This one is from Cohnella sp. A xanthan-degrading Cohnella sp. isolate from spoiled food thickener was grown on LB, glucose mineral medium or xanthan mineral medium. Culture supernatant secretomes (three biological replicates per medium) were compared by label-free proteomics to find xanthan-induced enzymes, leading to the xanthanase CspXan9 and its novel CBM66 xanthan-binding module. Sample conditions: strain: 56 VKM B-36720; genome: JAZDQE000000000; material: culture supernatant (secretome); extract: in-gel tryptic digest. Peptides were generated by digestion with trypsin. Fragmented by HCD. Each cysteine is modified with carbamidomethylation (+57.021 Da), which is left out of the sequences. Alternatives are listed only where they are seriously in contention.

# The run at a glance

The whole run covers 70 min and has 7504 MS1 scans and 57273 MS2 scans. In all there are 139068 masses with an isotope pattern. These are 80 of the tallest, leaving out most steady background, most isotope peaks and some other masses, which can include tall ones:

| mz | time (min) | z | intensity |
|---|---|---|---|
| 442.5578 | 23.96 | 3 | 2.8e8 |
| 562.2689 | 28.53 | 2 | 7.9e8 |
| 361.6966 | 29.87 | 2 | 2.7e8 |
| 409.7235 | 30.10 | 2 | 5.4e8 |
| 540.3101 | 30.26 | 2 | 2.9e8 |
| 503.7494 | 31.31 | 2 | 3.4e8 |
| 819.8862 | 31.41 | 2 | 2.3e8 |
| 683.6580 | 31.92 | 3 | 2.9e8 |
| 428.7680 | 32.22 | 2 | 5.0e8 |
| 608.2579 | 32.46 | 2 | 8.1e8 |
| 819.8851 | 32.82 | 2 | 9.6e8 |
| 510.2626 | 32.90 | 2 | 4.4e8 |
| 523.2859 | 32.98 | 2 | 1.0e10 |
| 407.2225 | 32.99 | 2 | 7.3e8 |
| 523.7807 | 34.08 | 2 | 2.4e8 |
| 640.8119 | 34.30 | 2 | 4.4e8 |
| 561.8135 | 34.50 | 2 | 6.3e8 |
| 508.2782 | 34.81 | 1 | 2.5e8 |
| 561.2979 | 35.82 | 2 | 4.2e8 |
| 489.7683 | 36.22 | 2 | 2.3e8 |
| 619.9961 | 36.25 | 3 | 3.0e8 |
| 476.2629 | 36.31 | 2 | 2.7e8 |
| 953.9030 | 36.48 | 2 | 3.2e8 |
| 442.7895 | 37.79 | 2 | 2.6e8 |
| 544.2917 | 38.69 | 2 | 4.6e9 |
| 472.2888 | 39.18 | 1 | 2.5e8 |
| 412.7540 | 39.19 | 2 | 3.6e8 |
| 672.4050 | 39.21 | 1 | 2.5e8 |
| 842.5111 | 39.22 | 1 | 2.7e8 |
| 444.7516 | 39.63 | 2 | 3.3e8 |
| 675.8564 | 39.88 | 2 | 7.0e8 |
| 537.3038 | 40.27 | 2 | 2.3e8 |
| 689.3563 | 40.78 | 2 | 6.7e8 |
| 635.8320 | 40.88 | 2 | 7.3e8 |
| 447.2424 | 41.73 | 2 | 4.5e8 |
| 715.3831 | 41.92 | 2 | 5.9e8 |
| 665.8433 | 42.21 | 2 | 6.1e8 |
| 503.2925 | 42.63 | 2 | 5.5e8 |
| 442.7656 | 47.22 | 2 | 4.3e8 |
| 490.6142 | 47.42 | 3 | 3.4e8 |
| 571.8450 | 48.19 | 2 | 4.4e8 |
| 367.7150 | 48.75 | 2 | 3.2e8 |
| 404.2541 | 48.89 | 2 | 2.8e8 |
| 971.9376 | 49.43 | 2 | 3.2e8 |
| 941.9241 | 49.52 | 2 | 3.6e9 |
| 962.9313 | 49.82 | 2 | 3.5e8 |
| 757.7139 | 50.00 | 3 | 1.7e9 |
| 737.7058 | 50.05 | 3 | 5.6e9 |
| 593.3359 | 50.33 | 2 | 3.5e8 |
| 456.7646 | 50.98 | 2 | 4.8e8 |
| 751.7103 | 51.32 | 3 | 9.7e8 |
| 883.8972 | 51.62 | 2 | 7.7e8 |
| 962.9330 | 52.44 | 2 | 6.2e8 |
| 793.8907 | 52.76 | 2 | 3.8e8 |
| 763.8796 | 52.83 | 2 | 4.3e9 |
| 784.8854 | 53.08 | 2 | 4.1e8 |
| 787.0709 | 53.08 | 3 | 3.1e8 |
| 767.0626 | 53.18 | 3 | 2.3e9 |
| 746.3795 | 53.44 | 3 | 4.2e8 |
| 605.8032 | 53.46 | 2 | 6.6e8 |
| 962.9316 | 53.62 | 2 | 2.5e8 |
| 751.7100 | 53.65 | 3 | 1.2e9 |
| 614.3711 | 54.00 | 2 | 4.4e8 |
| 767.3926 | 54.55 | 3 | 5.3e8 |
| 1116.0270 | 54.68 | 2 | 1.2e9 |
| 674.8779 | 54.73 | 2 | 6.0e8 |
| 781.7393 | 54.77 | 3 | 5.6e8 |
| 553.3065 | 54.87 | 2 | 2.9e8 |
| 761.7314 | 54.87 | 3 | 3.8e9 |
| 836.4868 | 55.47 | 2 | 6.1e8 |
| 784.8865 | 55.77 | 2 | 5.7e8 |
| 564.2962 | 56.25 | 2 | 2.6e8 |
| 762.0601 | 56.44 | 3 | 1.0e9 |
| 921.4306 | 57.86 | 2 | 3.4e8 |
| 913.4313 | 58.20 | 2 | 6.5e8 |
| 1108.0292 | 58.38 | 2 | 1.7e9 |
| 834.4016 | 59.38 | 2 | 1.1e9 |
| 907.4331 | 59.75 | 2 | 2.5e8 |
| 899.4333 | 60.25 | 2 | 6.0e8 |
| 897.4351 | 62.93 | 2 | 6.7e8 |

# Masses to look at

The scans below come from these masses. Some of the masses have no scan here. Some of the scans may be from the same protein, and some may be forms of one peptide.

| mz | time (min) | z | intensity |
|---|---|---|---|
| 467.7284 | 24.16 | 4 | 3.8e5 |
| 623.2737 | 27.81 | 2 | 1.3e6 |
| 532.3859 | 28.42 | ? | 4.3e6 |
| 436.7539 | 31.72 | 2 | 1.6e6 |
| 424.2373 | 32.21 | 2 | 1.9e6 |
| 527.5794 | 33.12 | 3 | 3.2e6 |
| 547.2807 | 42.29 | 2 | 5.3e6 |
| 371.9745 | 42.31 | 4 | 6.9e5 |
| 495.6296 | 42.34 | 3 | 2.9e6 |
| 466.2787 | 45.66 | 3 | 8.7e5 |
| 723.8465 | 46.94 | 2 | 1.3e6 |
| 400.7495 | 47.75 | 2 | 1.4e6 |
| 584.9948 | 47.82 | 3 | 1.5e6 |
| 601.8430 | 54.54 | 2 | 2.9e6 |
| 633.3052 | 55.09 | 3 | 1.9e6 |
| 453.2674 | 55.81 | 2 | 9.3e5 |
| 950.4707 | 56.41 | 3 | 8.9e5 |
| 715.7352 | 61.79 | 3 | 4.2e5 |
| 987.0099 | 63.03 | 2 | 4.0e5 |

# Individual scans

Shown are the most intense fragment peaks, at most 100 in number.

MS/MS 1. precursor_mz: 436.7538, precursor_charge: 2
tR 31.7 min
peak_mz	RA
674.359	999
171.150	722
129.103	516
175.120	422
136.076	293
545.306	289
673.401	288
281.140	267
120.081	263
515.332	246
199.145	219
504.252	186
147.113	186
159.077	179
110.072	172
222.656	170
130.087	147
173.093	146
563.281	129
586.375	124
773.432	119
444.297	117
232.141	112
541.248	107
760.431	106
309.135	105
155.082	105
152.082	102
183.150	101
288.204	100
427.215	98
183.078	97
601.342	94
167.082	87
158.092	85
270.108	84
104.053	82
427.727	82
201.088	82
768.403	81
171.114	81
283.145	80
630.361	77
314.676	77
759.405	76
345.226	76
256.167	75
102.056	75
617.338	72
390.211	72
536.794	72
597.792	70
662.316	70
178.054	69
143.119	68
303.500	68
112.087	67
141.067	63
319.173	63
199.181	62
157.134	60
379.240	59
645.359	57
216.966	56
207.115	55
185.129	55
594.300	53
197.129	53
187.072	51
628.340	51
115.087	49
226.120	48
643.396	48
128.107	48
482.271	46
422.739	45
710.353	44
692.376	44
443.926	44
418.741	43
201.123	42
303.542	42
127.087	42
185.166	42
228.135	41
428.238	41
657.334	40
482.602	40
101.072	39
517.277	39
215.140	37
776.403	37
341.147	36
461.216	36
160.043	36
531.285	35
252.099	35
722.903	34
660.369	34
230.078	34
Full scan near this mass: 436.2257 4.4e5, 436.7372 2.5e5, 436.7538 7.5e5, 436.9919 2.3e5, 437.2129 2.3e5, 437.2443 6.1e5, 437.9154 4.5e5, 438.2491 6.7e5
Best match: VVGLNAGSR, 0.95
Protein: Stage 0 sporulation family protein (KB449_31185, A0ABT6TRG8, Cohnella hashimotonis)
Labelled peaks:
  112.09 imm(R-NH3)
  158.09 y1-NH3
  171.15 a2
  175.12 y1
  199.15 b2
  256.17 b3
  319.17 y3
  390.21 y4
  428.24 precursor-NH3(2+)
  504.25 y5
  617.34 y6
  657.33 y7-NH3
  674.36 y7
  773.43 y8

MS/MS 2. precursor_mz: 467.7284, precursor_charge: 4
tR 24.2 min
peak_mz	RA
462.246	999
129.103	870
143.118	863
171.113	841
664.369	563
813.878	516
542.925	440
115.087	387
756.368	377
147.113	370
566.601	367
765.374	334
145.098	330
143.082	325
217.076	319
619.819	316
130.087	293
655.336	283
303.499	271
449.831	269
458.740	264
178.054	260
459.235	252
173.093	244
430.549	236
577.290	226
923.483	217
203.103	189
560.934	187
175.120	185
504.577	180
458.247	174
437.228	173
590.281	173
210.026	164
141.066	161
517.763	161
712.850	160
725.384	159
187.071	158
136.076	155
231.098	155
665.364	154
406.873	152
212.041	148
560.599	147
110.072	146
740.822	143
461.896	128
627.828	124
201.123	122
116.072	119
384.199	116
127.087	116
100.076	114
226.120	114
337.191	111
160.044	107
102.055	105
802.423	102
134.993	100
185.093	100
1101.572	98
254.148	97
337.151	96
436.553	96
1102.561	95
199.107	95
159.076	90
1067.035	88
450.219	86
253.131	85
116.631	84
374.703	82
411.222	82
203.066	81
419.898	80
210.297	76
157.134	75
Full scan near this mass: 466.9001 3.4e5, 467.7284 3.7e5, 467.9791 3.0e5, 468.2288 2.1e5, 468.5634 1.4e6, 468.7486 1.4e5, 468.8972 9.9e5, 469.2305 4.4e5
Best match: VAADSDAHAVEENRNAAK, 0.99
Protein: Stage 0 sporulation family protein (KB449_31185, A0ABT6TRG8, Cohnella hashimotonis)
Labelled peaks:
  102.06 imm(E)
  110.07 imm(H)
  129.10 y1-H2O
  130.09 y1-NH3
  143.12 a2
  145.10 y3(2+)
  147.11 y1
  171.11 b2
  201.12 y2-NH3
  337.19 y6(2+)
  437.23 y12(3+)
  504.58 y14(3+)
  542.93 y15(3+)
  566.60 y16(3+)
  590.28 y17(3+)
  619.82 y11(2+)
  655.34 y12(2+)
  712.85 y13(2+)
  756.37 y14(2+)
  802.42 y7
  813.88 y15(2+)
  1101.57 y10

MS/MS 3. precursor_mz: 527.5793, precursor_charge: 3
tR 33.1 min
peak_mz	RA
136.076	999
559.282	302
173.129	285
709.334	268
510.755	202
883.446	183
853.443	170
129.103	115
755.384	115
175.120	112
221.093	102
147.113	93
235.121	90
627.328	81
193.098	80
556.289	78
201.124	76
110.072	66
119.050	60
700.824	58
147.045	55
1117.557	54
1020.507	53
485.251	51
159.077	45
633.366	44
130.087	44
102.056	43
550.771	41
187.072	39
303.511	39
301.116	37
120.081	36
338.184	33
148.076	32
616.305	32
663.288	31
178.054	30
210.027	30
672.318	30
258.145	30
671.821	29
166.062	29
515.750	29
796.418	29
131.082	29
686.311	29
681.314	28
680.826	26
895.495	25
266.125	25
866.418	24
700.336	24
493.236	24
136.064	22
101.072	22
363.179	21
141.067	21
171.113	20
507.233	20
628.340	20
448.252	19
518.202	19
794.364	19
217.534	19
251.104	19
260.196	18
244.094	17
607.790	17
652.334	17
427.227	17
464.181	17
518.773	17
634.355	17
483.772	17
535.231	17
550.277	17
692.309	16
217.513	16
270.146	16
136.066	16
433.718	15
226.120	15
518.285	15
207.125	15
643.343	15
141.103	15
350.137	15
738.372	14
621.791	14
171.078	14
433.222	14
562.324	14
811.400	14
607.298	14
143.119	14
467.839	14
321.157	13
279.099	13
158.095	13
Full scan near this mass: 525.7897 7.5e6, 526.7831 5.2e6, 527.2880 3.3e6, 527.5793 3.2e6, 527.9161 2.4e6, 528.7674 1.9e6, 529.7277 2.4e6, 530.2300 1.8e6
Best match: YGENPHQQAAFYR, 0.99
Protein: Bifunctional purine biosynthesis protein PurH (purH, A0ABT6TPG8, Cohnella hashimotonis)
Labelled peaks:
  101.07 imm(Q)
  102.06 imm(E)
  110.07 imm(H)
  120.08 imm(F)
  136.08 imm(Y)
  158.10 y1-NH3
  159.08 internal-GE-CO
  175.12 y1
  187.07 internal-GE
  193.10 a2
  207.13 internal-PH-CO
  221.09 b2
  235.12 internal-PH
  244.09 internal-EN
  266.13 internal-HQ
  301.12 internal-GEN
  321.16 y2-NH3
  338.18 y2
  350.14 b3
  363.18 internal-PHQ
  433.72 y7-NH3(2+)
  464.18 b4
  485.25 y3
  510.76 y8(2+)
  550.77 y9-NH3(2+)
  556.29 y4
  559.28 y9(2+)
  607.79 y10-NH3(2+)
  616.31 y10(2+)
  627.33 y5
  671.82 y11-H2O(2+)
  672.32 y11-NH3(2+)
  680.83 y11(2+)
  700.34 y12-H2O(2+)
  700.82 y12-NH3(2+)
  709.33 y12(2+)
  755.38 y6
  866.42 y7-NH3
  883.45 y7
  1020.51 y8
  1117.56 y9

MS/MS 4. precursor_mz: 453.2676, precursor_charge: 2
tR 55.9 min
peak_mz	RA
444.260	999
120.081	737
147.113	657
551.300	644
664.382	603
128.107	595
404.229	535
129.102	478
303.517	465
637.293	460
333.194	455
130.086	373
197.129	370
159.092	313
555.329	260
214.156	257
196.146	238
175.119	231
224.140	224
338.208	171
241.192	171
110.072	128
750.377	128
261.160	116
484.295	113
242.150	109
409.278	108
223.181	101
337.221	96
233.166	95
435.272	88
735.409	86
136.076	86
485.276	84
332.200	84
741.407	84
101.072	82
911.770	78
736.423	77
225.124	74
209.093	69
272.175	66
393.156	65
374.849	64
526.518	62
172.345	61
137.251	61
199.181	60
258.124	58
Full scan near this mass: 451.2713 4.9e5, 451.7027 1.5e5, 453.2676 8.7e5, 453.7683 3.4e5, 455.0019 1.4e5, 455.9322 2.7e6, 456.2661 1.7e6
Best match: QLLFAWK, 0.90
Protein: Bifunctional purine biosynthesis protein PurH (purH, A0ABT6TPG8, Cohnella hashimotonis)
Labelled peaks:
  101.07 a1
  120.08 imm(F)
  129.10 y1-H2O
  130.09 y1-NH3
  147.11 y1
  159.09 imm(W)
  214.16 a2
  224.14 b2-H2O
  225.12 b2-NH3
  233.17 internal-LF-CO
  242.15 b2
  258.12 internal-AW
  261.16 internal-LF
  332.20 internal-LFA
  333.19 y2
  337.22 b3-H2O
  338.21 b3-NH3
  404.23 y3
  444.26 precursor-H2O(2+)
  484.30 b4-H2O
  485.28 b4-NH3
  551.30 y4
  555.33 b5-H2O
  664.38 y5
  741.41 b6-H2O

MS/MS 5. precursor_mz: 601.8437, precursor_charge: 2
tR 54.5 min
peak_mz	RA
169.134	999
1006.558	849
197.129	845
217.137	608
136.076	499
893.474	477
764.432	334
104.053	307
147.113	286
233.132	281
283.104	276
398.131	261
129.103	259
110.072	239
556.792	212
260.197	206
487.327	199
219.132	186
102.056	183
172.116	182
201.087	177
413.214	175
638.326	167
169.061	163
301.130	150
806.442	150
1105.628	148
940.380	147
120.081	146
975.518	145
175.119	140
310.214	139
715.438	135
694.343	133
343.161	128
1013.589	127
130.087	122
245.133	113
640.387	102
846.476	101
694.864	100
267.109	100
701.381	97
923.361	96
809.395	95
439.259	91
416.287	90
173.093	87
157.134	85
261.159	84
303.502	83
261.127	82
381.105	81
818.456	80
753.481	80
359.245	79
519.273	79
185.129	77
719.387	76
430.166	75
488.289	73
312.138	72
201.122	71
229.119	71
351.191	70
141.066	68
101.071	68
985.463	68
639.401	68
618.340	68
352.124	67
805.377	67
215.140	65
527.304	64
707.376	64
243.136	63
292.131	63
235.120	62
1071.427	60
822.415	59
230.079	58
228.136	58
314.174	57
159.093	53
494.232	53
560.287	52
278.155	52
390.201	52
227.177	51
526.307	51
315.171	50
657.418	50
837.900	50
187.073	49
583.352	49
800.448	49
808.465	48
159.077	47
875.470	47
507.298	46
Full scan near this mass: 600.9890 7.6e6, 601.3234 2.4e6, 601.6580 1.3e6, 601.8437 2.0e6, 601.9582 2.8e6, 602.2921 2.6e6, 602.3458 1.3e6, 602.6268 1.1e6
Best match: PVIEYIEAIR, 0.99
Protein: a variant or close relative of Alpha-ketoacid dehydrogenase subunit beta (KB449_10445, A0ABT6THG0, Cohnella hashimotonis)
Labelled peaks:
  102.06 imm(E)
  136.08 imm(Y)
  169.13 a2
  175.12 y1
  197.13 b2
  310.21 b3
  314.17 internal-IEA
  359.25 y3
  439.26 b4
  488.29 y4
  583.35 y5-H2O
  764.43 y6
  875.47 y7-H2O
  893.47 y7
  1006.56 y8
  1105.63 y9

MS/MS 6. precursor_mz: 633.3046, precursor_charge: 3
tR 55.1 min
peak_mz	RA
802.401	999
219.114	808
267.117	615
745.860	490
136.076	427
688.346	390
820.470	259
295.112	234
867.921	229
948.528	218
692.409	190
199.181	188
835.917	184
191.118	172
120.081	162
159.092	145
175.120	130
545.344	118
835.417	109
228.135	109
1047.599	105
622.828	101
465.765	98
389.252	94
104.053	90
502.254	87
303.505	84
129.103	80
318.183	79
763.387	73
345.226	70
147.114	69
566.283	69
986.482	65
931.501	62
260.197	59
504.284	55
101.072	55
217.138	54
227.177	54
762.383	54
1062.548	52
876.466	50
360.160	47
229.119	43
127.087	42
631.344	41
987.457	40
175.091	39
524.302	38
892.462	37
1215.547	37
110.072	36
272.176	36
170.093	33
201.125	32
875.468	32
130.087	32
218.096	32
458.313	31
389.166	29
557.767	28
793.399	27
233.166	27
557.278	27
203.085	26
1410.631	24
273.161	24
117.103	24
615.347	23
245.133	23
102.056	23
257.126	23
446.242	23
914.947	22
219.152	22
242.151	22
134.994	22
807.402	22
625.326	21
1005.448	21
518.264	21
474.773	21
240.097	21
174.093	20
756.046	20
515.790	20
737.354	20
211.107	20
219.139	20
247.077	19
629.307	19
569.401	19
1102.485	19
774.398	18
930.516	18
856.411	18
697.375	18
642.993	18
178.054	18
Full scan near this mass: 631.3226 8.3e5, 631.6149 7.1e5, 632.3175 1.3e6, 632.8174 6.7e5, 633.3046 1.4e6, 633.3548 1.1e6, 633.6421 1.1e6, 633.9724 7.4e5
Best match: YMLDMIQPMRDDLTR, 0.99
Protein: Putative YphP/YqiW family bacilliredoxin (DFP98_12650, A0A3D9INM5, Cohnella phaseoli)
Labelled peaks:
  101.07 imm(Q)
  104.05 imm(M)
  136.08 imm(Y)
  175.12 y1
  201.13 internal-LD-CO
  217.14 internal-ML-CO
  229.12 internal-LD
  242.15 internal-IQ
  245.13 internal-ML
  247.08 internal-DM
  267.12 a2
  295.11 b2
  360.16 internal-MLD
  389.25 y3
  502.25 y8(2+)
  504.28 y4
  557.28 y9-H2O(2+)
  557.77 y9-NH3(2+)
  566.28 y9(2+)
  622.83 y10(2+)
  688.35 y11(2+)
  737.35 y12-NH3(2+)
  745.86 y12(2+)
  793.40 y13-H2O(2+)
  802.40 y13(2+)
  867.92 y14(2+)
  986.48 y8-NH3

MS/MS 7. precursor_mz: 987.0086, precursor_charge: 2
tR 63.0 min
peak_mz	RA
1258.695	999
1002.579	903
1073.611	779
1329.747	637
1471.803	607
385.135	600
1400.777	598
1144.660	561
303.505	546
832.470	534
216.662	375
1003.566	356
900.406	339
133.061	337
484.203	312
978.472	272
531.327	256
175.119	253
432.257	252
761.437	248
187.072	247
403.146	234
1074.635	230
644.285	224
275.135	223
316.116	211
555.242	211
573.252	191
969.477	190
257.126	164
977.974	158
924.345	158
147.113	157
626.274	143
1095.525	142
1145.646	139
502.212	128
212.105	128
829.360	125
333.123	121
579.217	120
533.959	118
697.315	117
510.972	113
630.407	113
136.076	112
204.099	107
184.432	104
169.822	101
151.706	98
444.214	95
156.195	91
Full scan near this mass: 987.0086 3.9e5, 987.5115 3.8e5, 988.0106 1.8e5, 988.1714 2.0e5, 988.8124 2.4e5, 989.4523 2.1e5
Best match: DAESVAAANAAGIAMVVTGVR, 0.99
Protein: Bifunctional purine biosynthesis protein PurH (purH, A0ABT6TPG8, Cohnella hashimotonis)
Labelled peaks:
  175.12 y1
  187.07 b2
  257.13 internal-AAN
  316.12 b3
  385.14 b4-H2O
  403.15 b4
  432.26 y4
  484.20 b5-H2O
  502.21 b5
  531.33 y5
  555.24 b6-H2O
  573.25 b6
  626.27 b7-H2O
  644.29 b7
  697.32 b8-H2O
  761.44 y7
  829.36 b9
  832.47 y8
  900.41 b10
  1002.58 y10
  1073.61 y11
  1144.66 y12
  1258.70 y13
  1329.75 y14
  1400.78 y15
  1471.80 y16

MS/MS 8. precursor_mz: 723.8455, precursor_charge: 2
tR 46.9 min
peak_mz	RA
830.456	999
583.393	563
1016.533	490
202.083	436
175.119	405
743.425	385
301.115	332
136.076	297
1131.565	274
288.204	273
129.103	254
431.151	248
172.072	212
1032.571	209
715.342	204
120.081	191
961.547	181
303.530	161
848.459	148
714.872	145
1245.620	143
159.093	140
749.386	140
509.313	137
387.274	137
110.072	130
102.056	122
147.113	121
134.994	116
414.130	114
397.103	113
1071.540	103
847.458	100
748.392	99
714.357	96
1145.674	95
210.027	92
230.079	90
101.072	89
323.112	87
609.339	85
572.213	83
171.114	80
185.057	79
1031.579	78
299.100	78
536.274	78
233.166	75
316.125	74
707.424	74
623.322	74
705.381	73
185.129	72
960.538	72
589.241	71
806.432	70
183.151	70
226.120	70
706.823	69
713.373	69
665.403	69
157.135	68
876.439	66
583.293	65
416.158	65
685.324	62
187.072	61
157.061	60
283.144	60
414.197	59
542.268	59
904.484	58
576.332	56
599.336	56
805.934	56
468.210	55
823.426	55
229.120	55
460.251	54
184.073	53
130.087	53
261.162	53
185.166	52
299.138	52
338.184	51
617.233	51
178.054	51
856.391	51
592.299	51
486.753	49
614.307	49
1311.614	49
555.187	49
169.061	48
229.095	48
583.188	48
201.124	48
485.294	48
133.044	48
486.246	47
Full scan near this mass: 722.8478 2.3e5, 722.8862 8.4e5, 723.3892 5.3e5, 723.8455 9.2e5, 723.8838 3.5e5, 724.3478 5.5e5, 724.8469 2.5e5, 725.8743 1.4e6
Best match: SNNDWSCPVVIR, 0.99
Protein: Alpha-ketoacid dehydrogenase subunit beta (KB449_10445, A0ABT6THG0, Cohnella hashimotonis)
Labelled peaks:
  133.04 imm(C(cam))
  159.09 imm(W)
  175.12 y1
  184.07 b2-H2O
  185.06 b2-NH3
  202.08 b2
  229.10 internal-NN
  230.08 internal-ND
  288.20 y2
  299.10 b3-NH3
  316.13 b3
  387.27 y3
  414.13 b4-NH3
  416.16 internal-NDW
  431.15 b4
  583.39 y5
  589.24 a5
  614.31 y10-H2O(2+)
  617.23 b5
  743.43 y6
  830.46 y7
  1016.53 y8
  1131.57 y9

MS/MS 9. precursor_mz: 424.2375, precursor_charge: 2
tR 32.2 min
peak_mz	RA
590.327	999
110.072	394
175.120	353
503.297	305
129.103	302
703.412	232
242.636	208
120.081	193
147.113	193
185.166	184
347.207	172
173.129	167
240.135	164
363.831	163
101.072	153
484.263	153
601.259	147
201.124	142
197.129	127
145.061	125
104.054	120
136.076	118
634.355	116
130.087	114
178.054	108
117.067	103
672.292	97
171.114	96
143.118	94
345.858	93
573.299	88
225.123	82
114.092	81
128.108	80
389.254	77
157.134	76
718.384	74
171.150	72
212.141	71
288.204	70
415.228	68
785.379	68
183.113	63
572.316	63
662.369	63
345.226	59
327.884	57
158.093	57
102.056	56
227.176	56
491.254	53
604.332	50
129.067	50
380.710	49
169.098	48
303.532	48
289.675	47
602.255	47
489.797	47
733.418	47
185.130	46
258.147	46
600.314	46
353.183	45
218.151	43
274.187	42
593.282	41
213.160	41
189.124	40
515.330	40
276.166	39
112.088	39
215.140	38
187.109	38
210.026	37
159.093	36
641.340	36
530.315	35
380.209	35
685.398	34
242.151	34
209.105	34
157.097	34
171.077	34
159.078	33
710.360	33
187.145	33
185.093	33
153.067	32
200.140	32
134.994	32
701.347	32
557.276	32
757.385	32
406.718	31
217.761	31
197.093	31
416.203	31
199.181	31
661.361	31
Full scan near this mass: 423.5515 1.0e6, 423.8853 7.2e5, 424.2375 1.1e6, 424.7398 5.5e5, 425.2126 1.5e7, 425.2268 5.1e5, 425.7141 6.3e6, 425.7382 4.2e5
Best match: VSGTREAK, 0.55; alternatively something unlisted, 0.45
Protein: DNA-binding MarR family transcriptional regulator (DFP98_10911, A0A3D9JTZ4, Cohnella phaseoli), if the peptide is right
Labelled peaks:
  102.06 imm(E)
  112.09 imm(R-NH3)
  129.10 y1-H2O
  130.09 y1-NH3
  147.11 y1
  169.10 b2-H2O
  187.11 b2
  200.14 y2-H2O
  201.12 y2-NH3
  218.15 y2
  415.23 precursor-H2O(2+)
  503.30 y4
  604.33 y5
  661.36 y6
  701.35 b7

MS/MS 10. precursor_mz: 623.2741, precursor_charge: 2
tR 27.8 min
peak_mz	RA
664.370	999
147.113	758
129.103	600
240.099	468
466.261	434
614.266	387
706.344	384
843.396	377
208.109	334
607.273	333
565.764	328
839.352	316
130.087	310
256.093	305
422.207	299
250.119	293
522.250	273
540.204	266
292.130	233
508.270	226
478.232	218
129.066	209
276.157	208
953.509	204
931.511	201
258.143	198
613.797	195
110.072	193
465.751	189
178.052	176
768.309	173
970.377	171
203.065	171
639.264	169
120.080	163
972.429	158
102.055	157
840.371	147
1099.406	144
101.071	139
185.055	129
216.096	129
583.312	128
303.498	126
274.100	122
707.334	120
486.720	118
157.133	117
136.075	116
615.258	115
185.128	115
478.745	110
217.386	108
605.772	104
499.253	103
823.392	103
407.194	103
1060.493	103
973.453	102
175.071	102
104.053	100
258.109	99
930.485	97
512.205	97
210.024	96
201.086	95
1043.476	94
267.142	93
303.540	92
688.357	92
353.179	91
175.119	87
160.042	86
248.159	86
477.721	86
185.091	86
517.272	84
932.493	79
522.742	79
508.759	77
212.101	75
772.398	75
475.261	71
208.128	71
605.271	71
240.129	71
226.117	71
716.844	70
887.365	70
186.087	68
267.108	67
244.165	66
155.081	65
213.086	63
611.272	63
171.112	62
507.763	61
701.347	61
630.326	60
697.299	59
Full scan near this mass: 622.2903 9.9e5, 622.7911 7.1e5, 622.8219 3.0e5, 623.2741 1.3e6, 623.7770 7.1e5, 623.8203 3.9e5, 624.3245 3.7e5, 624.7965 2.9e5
Best match: DSAEHVEAMEK, 0.99
Protein: Bifunctional purine biosynthesis protein PurH (purH, A0ABT6TPG8, Cohnella hashimotonis)
Labelled peaks:
  102.06 imm(E)
  104.05 imm(M)
  110.07 imm(H)
  129.10 y1-H2O
  130.09 y1-NH3
  147.11 y1
  175.07 a2
  185.06 b2-H2O
  201.09 internal-AE
  203.07 b2
  256.09 b3-H2O
  258.14 y2-H2O
  267.11 internal-EH
  274.10 b3
  276.16 y2
  407.19 y3
  422.21 y7(2+)
  477.72 y8-H2O(2+)
  478.23 y4
  486.72 y8(2+)
  512.21 a5
  522.25 y9(2+)
  540.20 b5
  565.76 y10(2+)
  607.27 y5
  611.27 a6
  614.27 precursor-H2O(2+)
  639.26 b6
  706.34 y6
  768.31 b7
  839.35 b8
  843.40 y7
  970.38 b9
  972.43 y8
  1043.48 y9

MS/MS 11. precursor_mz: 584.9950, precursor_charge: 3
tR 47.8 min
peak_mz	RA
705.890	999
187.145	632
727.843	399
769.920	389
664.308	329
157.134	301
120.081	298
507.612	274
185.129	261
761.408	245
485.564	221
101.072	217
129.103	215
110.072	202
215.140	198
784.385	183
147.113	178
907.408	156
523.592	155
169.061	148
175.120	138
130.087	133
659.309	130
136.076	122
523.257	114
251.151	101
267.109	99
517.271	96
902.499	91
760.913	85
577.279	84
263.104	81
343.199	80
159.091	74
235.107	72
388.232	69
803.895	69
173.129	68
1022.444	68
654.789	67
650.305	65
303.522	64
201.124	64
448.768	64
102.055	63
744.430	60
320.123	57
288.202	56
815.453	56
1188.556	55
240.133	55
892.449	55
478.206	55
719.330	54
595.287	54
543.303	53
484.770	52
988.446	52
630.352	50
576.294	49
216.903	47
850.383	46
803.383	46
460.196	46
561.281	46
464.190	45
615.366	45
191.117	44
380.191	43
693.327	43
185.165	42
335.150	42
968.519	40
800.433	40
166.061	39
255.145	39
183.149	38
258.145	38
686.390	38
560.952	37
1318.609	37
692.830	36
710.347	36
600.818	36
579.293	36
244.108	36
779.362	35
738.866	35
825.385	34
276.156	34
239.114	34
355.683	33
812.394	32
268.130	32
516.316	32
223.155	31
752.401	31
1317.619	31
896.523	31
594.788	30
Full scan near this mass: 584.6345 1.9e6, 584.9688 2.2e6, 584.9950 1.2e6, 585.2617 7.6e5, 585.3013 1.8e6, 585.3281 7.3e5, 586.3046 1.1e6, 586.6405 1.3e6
Best match: TIQPLDREGILEAAAR, 0.99
Protein: Alpha-ketoacid dehydrogenase subunit beta (KB449_10445, A0ABT6THG0, Cohnella hashimotonis)
Labelled peaks:
  101.07 imm(Q)
  102.06 imm(E)
  175.12 y1
  187.15 a2
  215.14 b2
  343.20 b3
  388.23 y4
  517.27 y5
  543.30 y10(2+)
  600.82 y11(2+)
  630.35 y6
  705.89 y13(2+)
  760.91 y14-H2O(2+)
  761.41 y14-NH3(2+)
  769.92 y14(2+)

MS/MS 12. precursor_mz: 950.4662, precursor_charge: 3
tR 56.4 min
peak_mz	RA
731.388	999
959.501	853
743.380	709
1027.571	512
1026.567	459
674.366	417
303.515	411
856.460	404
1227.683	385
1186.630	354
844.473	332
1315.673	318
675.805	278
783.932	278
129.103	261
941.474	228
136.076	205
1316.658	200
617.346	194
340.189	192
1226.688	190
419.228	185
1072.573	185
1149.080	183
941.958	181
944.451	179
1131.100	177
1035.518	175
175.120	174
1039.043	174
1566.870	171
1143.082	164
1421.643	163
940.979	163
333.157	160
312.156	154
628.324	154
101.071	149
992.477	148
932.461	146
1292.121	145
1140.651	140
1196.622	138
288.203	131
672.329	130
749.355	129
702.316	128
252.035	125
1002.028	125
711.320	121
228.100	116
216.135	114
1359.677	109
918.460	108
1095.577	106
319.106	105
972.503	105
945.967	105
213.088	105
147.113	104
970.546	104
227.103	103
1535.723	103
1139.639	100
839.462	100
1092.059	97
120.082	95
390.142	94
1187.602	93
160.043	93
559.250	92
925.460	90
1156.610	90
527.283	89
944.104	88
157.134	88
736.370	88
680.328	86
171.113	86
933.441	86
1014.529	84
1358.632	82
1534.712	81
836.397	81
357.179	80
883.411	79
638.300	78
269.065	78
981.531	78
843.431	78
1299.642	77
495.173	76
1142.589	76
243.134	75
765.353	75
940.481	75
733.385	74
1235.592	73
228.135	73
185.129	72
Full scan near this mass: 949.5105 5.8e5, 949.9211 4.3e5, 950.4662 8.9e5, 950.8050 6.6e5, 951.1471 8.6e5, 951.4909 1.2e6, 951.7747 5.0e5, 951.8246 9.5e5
Best match: ETVSKPDVSYEDAIENIDIGGPTMLR, 0.99
Protein: Bifunctional purine biosynthesis protein PurH (purH, A0ABT6TPG8, Cohnella hashimotonis)
Labelled peaks:
  136.08 imm(Y)
  175.12 y1
  213.09 b2-H2O
  228.14 internal-IGG
  288.20 y2
  312.16 b3-H2O
  357.18 internal-IEN
  495.17 internal-SYED
  527.28 b5-H2O
  617.35 y5
  674.37 y6
  675.81 b12(2+)
  702.32 b13-H2O(2+)
  711.32 b13(2+)
  731.39 y7
  844.47 y8
  925.46 b9-H2O
  941.47 y9-H2O
  944.45 precursor-H2O(3+)
  945.97 b17(2+)
  959.50 y9
  1072.57 y10
  1186.63 y11
  1235.59 b11
  1315.67 y12
  1421.64 b13
  1534.71 b14
  1535.72 b14 13C

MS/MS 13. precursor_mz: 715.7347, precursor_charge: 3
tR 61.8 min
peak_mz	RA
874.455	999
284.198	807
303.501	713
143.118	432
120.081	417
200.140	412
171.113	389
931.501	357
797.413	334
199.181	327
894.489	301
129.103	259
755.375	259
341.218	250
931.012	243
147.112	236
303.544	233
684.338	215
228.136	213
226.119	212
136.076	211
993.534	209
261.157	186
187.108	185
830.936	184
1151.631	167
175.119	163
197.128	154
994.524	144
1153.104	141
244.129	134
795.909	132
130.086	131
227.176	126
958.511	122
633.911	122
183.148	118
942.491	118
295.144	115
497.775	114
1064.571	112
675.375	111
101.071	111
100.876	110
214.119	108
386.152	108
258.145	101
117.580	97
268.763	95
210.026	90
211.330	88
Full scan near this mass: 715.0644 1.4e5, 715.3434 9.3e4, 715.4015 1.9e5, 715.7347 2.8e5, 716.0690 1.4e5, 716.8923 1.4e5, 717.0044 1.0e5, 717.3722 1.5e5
Best match: GLLISAIRDPDPVIFFENK selected as M+1, 0.99
Protein: Alpha-ketoacid dehydrogenase subunit beta (KB449_10445, A0ABT6THG0, Cohnella hashimotonis)
Labelled peaks:
  120.08 imm(F)
  129.10 y1-H2O
  130.09 y1-NH3
  143.12 a2
  147.11 y1
  171.11 b2
  197.13 internal-PV
  199.18 internal-LL-CO
  227.18 internal-LL
  244.13 y2-NH3
  261.16 y2
  284.20 b3
  295.14 internal-FF
  684.34 y5
  797.41 y6
  830.94 y14(2+)
  874.46 y15(2+)
  931.01 y16(2+)
  993.53 y8
  1151.63 b11

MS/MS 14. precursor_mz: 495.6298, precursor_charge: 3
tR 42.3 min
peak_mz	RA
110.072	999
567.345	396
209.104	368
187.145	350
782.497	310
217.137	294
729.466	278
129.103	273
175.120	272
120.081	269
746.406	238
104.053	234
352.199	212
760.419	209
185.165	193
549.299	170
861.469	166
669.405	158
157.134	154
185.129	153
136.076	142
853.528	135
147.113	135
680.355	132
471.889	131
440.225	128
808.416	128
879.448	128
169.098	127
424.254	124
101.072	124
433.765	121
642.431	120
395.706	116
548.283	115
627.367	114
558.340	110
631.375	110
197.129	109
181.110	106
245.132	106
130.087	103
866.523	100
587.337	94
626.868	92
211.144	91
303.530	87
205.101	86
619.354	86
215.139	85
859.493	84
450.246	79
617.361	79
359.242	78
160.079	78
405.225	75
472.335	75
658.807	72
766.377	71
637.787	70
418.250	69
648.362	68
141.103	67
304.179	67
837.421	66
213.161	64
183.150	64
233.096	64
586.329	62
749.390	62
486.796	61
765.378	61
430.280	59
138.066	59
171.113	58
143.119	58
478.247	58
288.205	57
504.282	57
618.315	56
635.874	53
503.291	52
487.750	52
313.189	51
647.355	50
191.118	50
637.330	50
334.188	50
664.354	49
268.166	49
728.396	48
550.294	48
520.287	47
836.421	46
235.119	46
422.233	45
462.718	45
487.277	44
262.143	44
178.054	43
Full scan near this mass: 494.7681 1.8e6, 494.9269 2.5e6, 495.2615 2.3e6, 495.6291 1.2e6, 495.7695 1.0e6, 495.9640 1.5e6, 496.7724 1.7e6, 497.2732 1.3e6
Best match: TLHPAVHSGLLAIR, 0.99
Protein: Bifunctional purine biosynthesis protein PurH (purH, A0ABT6TPG8, Cohnella hashimotonis)
Labelled peaks:
  110.07 imm(H)
  175.12 y1
  187.15 a2
  197.13 b2-H2O
  215.14 b2
  268.17 internal-PAV
  288.21 y2
  334.19 b3-H2O
  352.20 b3
  359.24 y3
  405.23 internal-HPAV
  422.23 b8(2+)
  424.25 y12(3+)
  433.77 y8(2+)
  520.29 b5
  558.34 y11-H2O(2+)
  567.35 y11(2+)
  619.35 b6
  626.87 y12-H2O(2+)
  627.37 y12-NH3(2+)
  635.87 y12(2+)
  642.43 y6
  729.47 y7
  866.52 y8
Probable co-eluting peptide: KYGGAAVAFDQIDK (3+), giving y1 147.11, b6 548.28, y5 618.32, b7 647.36, y6 765.38, y7 836.42

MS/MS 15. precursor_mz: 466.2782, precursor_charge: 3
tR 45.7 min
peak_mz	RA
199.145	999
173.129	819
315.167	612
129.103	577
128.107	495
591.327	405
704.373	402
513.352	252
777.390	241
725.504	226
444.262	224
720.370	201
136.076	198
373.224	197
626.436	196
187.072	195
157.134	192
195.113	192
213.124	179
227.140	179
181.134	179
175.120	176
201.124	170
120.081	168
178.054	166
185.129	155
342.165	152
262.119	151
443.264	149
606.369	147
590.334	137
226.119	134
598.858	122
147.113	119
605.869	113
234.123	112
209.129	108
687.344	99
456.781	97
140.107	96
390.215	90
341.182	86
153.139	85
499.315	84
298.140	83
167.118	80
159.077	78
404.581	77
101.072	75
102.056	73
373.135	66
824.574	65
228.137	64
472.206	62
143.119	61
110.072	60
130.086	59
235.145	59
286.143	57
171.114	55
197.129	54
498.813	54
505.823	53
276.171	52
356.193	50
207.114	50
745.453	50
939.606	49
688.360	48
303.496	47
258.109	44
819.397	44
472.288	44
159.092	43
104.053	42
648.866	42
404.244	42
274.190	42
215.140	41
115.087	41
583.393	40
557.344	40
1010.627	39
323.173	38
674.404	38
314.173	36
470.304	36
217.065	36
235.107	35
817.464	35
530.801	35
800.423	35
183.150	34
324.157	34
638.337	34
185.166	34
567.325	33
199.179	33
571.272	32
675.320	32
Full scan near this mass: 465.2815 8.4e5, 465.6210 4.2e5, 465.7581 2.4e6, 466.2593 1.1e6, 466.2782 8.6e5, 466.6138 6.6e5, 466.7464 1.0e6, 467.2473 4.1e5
Best match: TVGEADVVLPLKR, 0.99
Protein: Stage 0 sporulation family protein (KB449_31185, A0ABT6TRG8, Cohnella hashimotonis)
Labelled peaks:
  102.06 imm(E)
  173.13 a2
  175.12 y1
  201.12 b2
  470.30 y8(2+)
  505.82 y9(2+)
  513.35 y4
  598.86 y11(2+)
  626.44 y5
  725.50 y6
  824.57 y7
  939.61 y8

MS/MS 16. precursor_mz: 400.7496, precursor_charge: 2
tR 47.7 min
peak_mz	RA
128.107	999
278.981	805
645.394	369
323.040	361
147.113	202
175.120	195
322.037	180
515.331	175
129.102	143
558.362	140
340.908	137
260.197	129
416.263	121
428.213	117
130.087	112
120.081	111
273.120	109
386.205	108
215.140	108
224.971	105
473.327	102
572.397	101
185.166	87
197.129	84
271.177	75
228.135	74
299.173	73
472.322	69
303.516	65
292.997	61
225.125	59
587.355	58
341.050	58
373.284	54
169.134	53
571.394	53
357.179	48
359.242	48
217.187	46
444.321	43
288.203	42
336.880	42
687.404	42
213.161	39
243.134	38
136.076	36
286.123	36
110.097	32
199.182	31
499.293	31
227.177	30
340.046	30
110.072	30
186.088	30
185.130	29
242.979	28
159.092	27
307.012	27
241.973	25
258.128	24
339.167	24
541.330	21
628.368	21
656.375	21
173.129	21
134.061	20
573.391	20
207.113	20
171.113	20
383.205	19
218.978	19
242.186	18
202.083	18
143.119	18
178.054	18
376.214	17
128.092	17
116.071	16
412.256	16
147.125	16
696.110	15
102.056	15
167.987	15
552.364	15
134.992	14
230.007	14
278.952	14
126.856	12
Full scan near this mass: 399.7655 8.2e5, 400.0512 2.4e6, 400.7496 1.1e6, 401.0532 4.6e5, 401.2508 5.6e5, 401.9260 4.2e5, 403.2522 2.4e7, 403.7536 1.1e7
Best match: LGGEAILK, 0.90
Protein: Extracellular solute-binding protein (KB449_25860, A0ABT6TNL4, Cohnella hashimotonis)
Labelled peaks:
  102.06 imm(E)
  129.10 y1-H2O
  130.09 y1-NH3
  143.12 a2
  147.11 y1
  171.11 b2
  228.14 b3
  242.19 y2-H2O
  260.20 y2
  339.17 b4-H2O
  357.18 b4
  373.28 y3
  428.21 b5
  444.32 y4
  687.40 y7

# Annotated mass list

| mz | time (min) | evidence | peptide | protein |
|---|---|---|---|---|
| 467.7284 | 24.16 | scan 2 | VAADSDAHAVEENRNAAK | Stage 0 sporulation family protein (A0ABT6TRG8) |
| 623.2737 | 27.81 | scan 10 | DSAEHVEAMEK | purH |
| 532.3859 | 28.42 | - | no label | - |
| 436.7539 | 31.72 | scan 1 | VVGLNAGSR | Stage 0 sporulation family protein (A0ABT6TRG8) |
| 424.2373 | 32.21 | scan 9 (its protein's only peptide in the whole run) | VSGTREAK (uncertain) | DNA-binding MarR family transcriptional regulator (A0A3D9JTZ4), if the peptide is right (rests on one peptide) |
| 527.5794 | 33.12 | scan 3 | YGENPHQQAAFYR | purH |
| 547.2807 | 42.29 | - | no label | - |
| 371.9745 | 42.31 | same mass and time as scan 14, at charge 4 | TLHPAVHSGLLAIR | purH |
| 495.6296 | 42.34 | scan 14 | TLHPAVHSGLLAIR | purH |
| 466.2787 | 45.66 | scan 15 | TVGEADVVLPLKR | Stage 0 sporulation family protein (A0ABT6TRG8) |
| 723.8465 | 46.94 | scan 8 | SNNDWSCPVVIR | Alpha-ketoacid dehydrogenase subunit beta (A0ABT6THG0) |
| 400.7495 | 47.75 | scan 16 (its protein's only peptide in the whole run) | LGGEAILK | Extracellular solute-binding protein (A0ABT6TNL4) (rests on one peptide) |
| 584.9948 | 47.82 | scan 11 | TIQPLDREGILEAAAR | Alpha-ketoacid dehydrogenase subunit beta (A0ABT6THG0) |
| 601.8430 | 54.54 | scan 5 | PVIEYIEAIR | a variant or close relative of Alpha-ketoacid dehydrogenase subunit beta (A0ABT6THG0) |
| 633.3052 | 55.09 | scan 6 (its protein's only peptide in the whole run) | YMLDMIQPMRDDLTR | Putative YphP/YqiW family bacilliredoxin (A0A3D9INM5) (rests on one peptide) |
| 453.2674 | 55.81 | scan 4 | QLLFAWK | purH |
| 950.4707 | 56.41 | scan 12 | ETVSKPDVSYEDAIENIDIGGPTMLR | purH |
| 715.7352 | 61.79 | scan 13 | GLLISAIRDPDPVIFFENK selected as M+1 | Alpha-ketoacid dehydrogenase subunit beta (A0ABT6THG0) |
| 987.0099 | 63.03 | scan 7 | DAESVAAANAAGIAMVVTGVR | purH |

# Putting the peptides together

- Scans 1, 2 and 15: 3 peptides of Stage 0 sporulation family protein (KB449_31185, A0ABT6TRG8, Cohnella hashimotonis). These scans cover residues 50-62, 66-83 and 235-243 of its 266 residues.
- Scans 3, 4, 7, 10, 12 and 14: 6 peptides of Bifunctional purine biosynthesis protein PurH (purH, A0ABT6TPG8, Cohnella hashimotonis). These scans cover residues 66-90, 108-133, 215-227, 409-415 and 495-515 of its 519 residues.
- Scans 5, 8, 11 and 13: 4 peptides of Alpha-ketoacid dehydrogenase subunit beta (KB449_10445, A0ABT6THG0, Cohnella hashimotonis) or of its close relatives.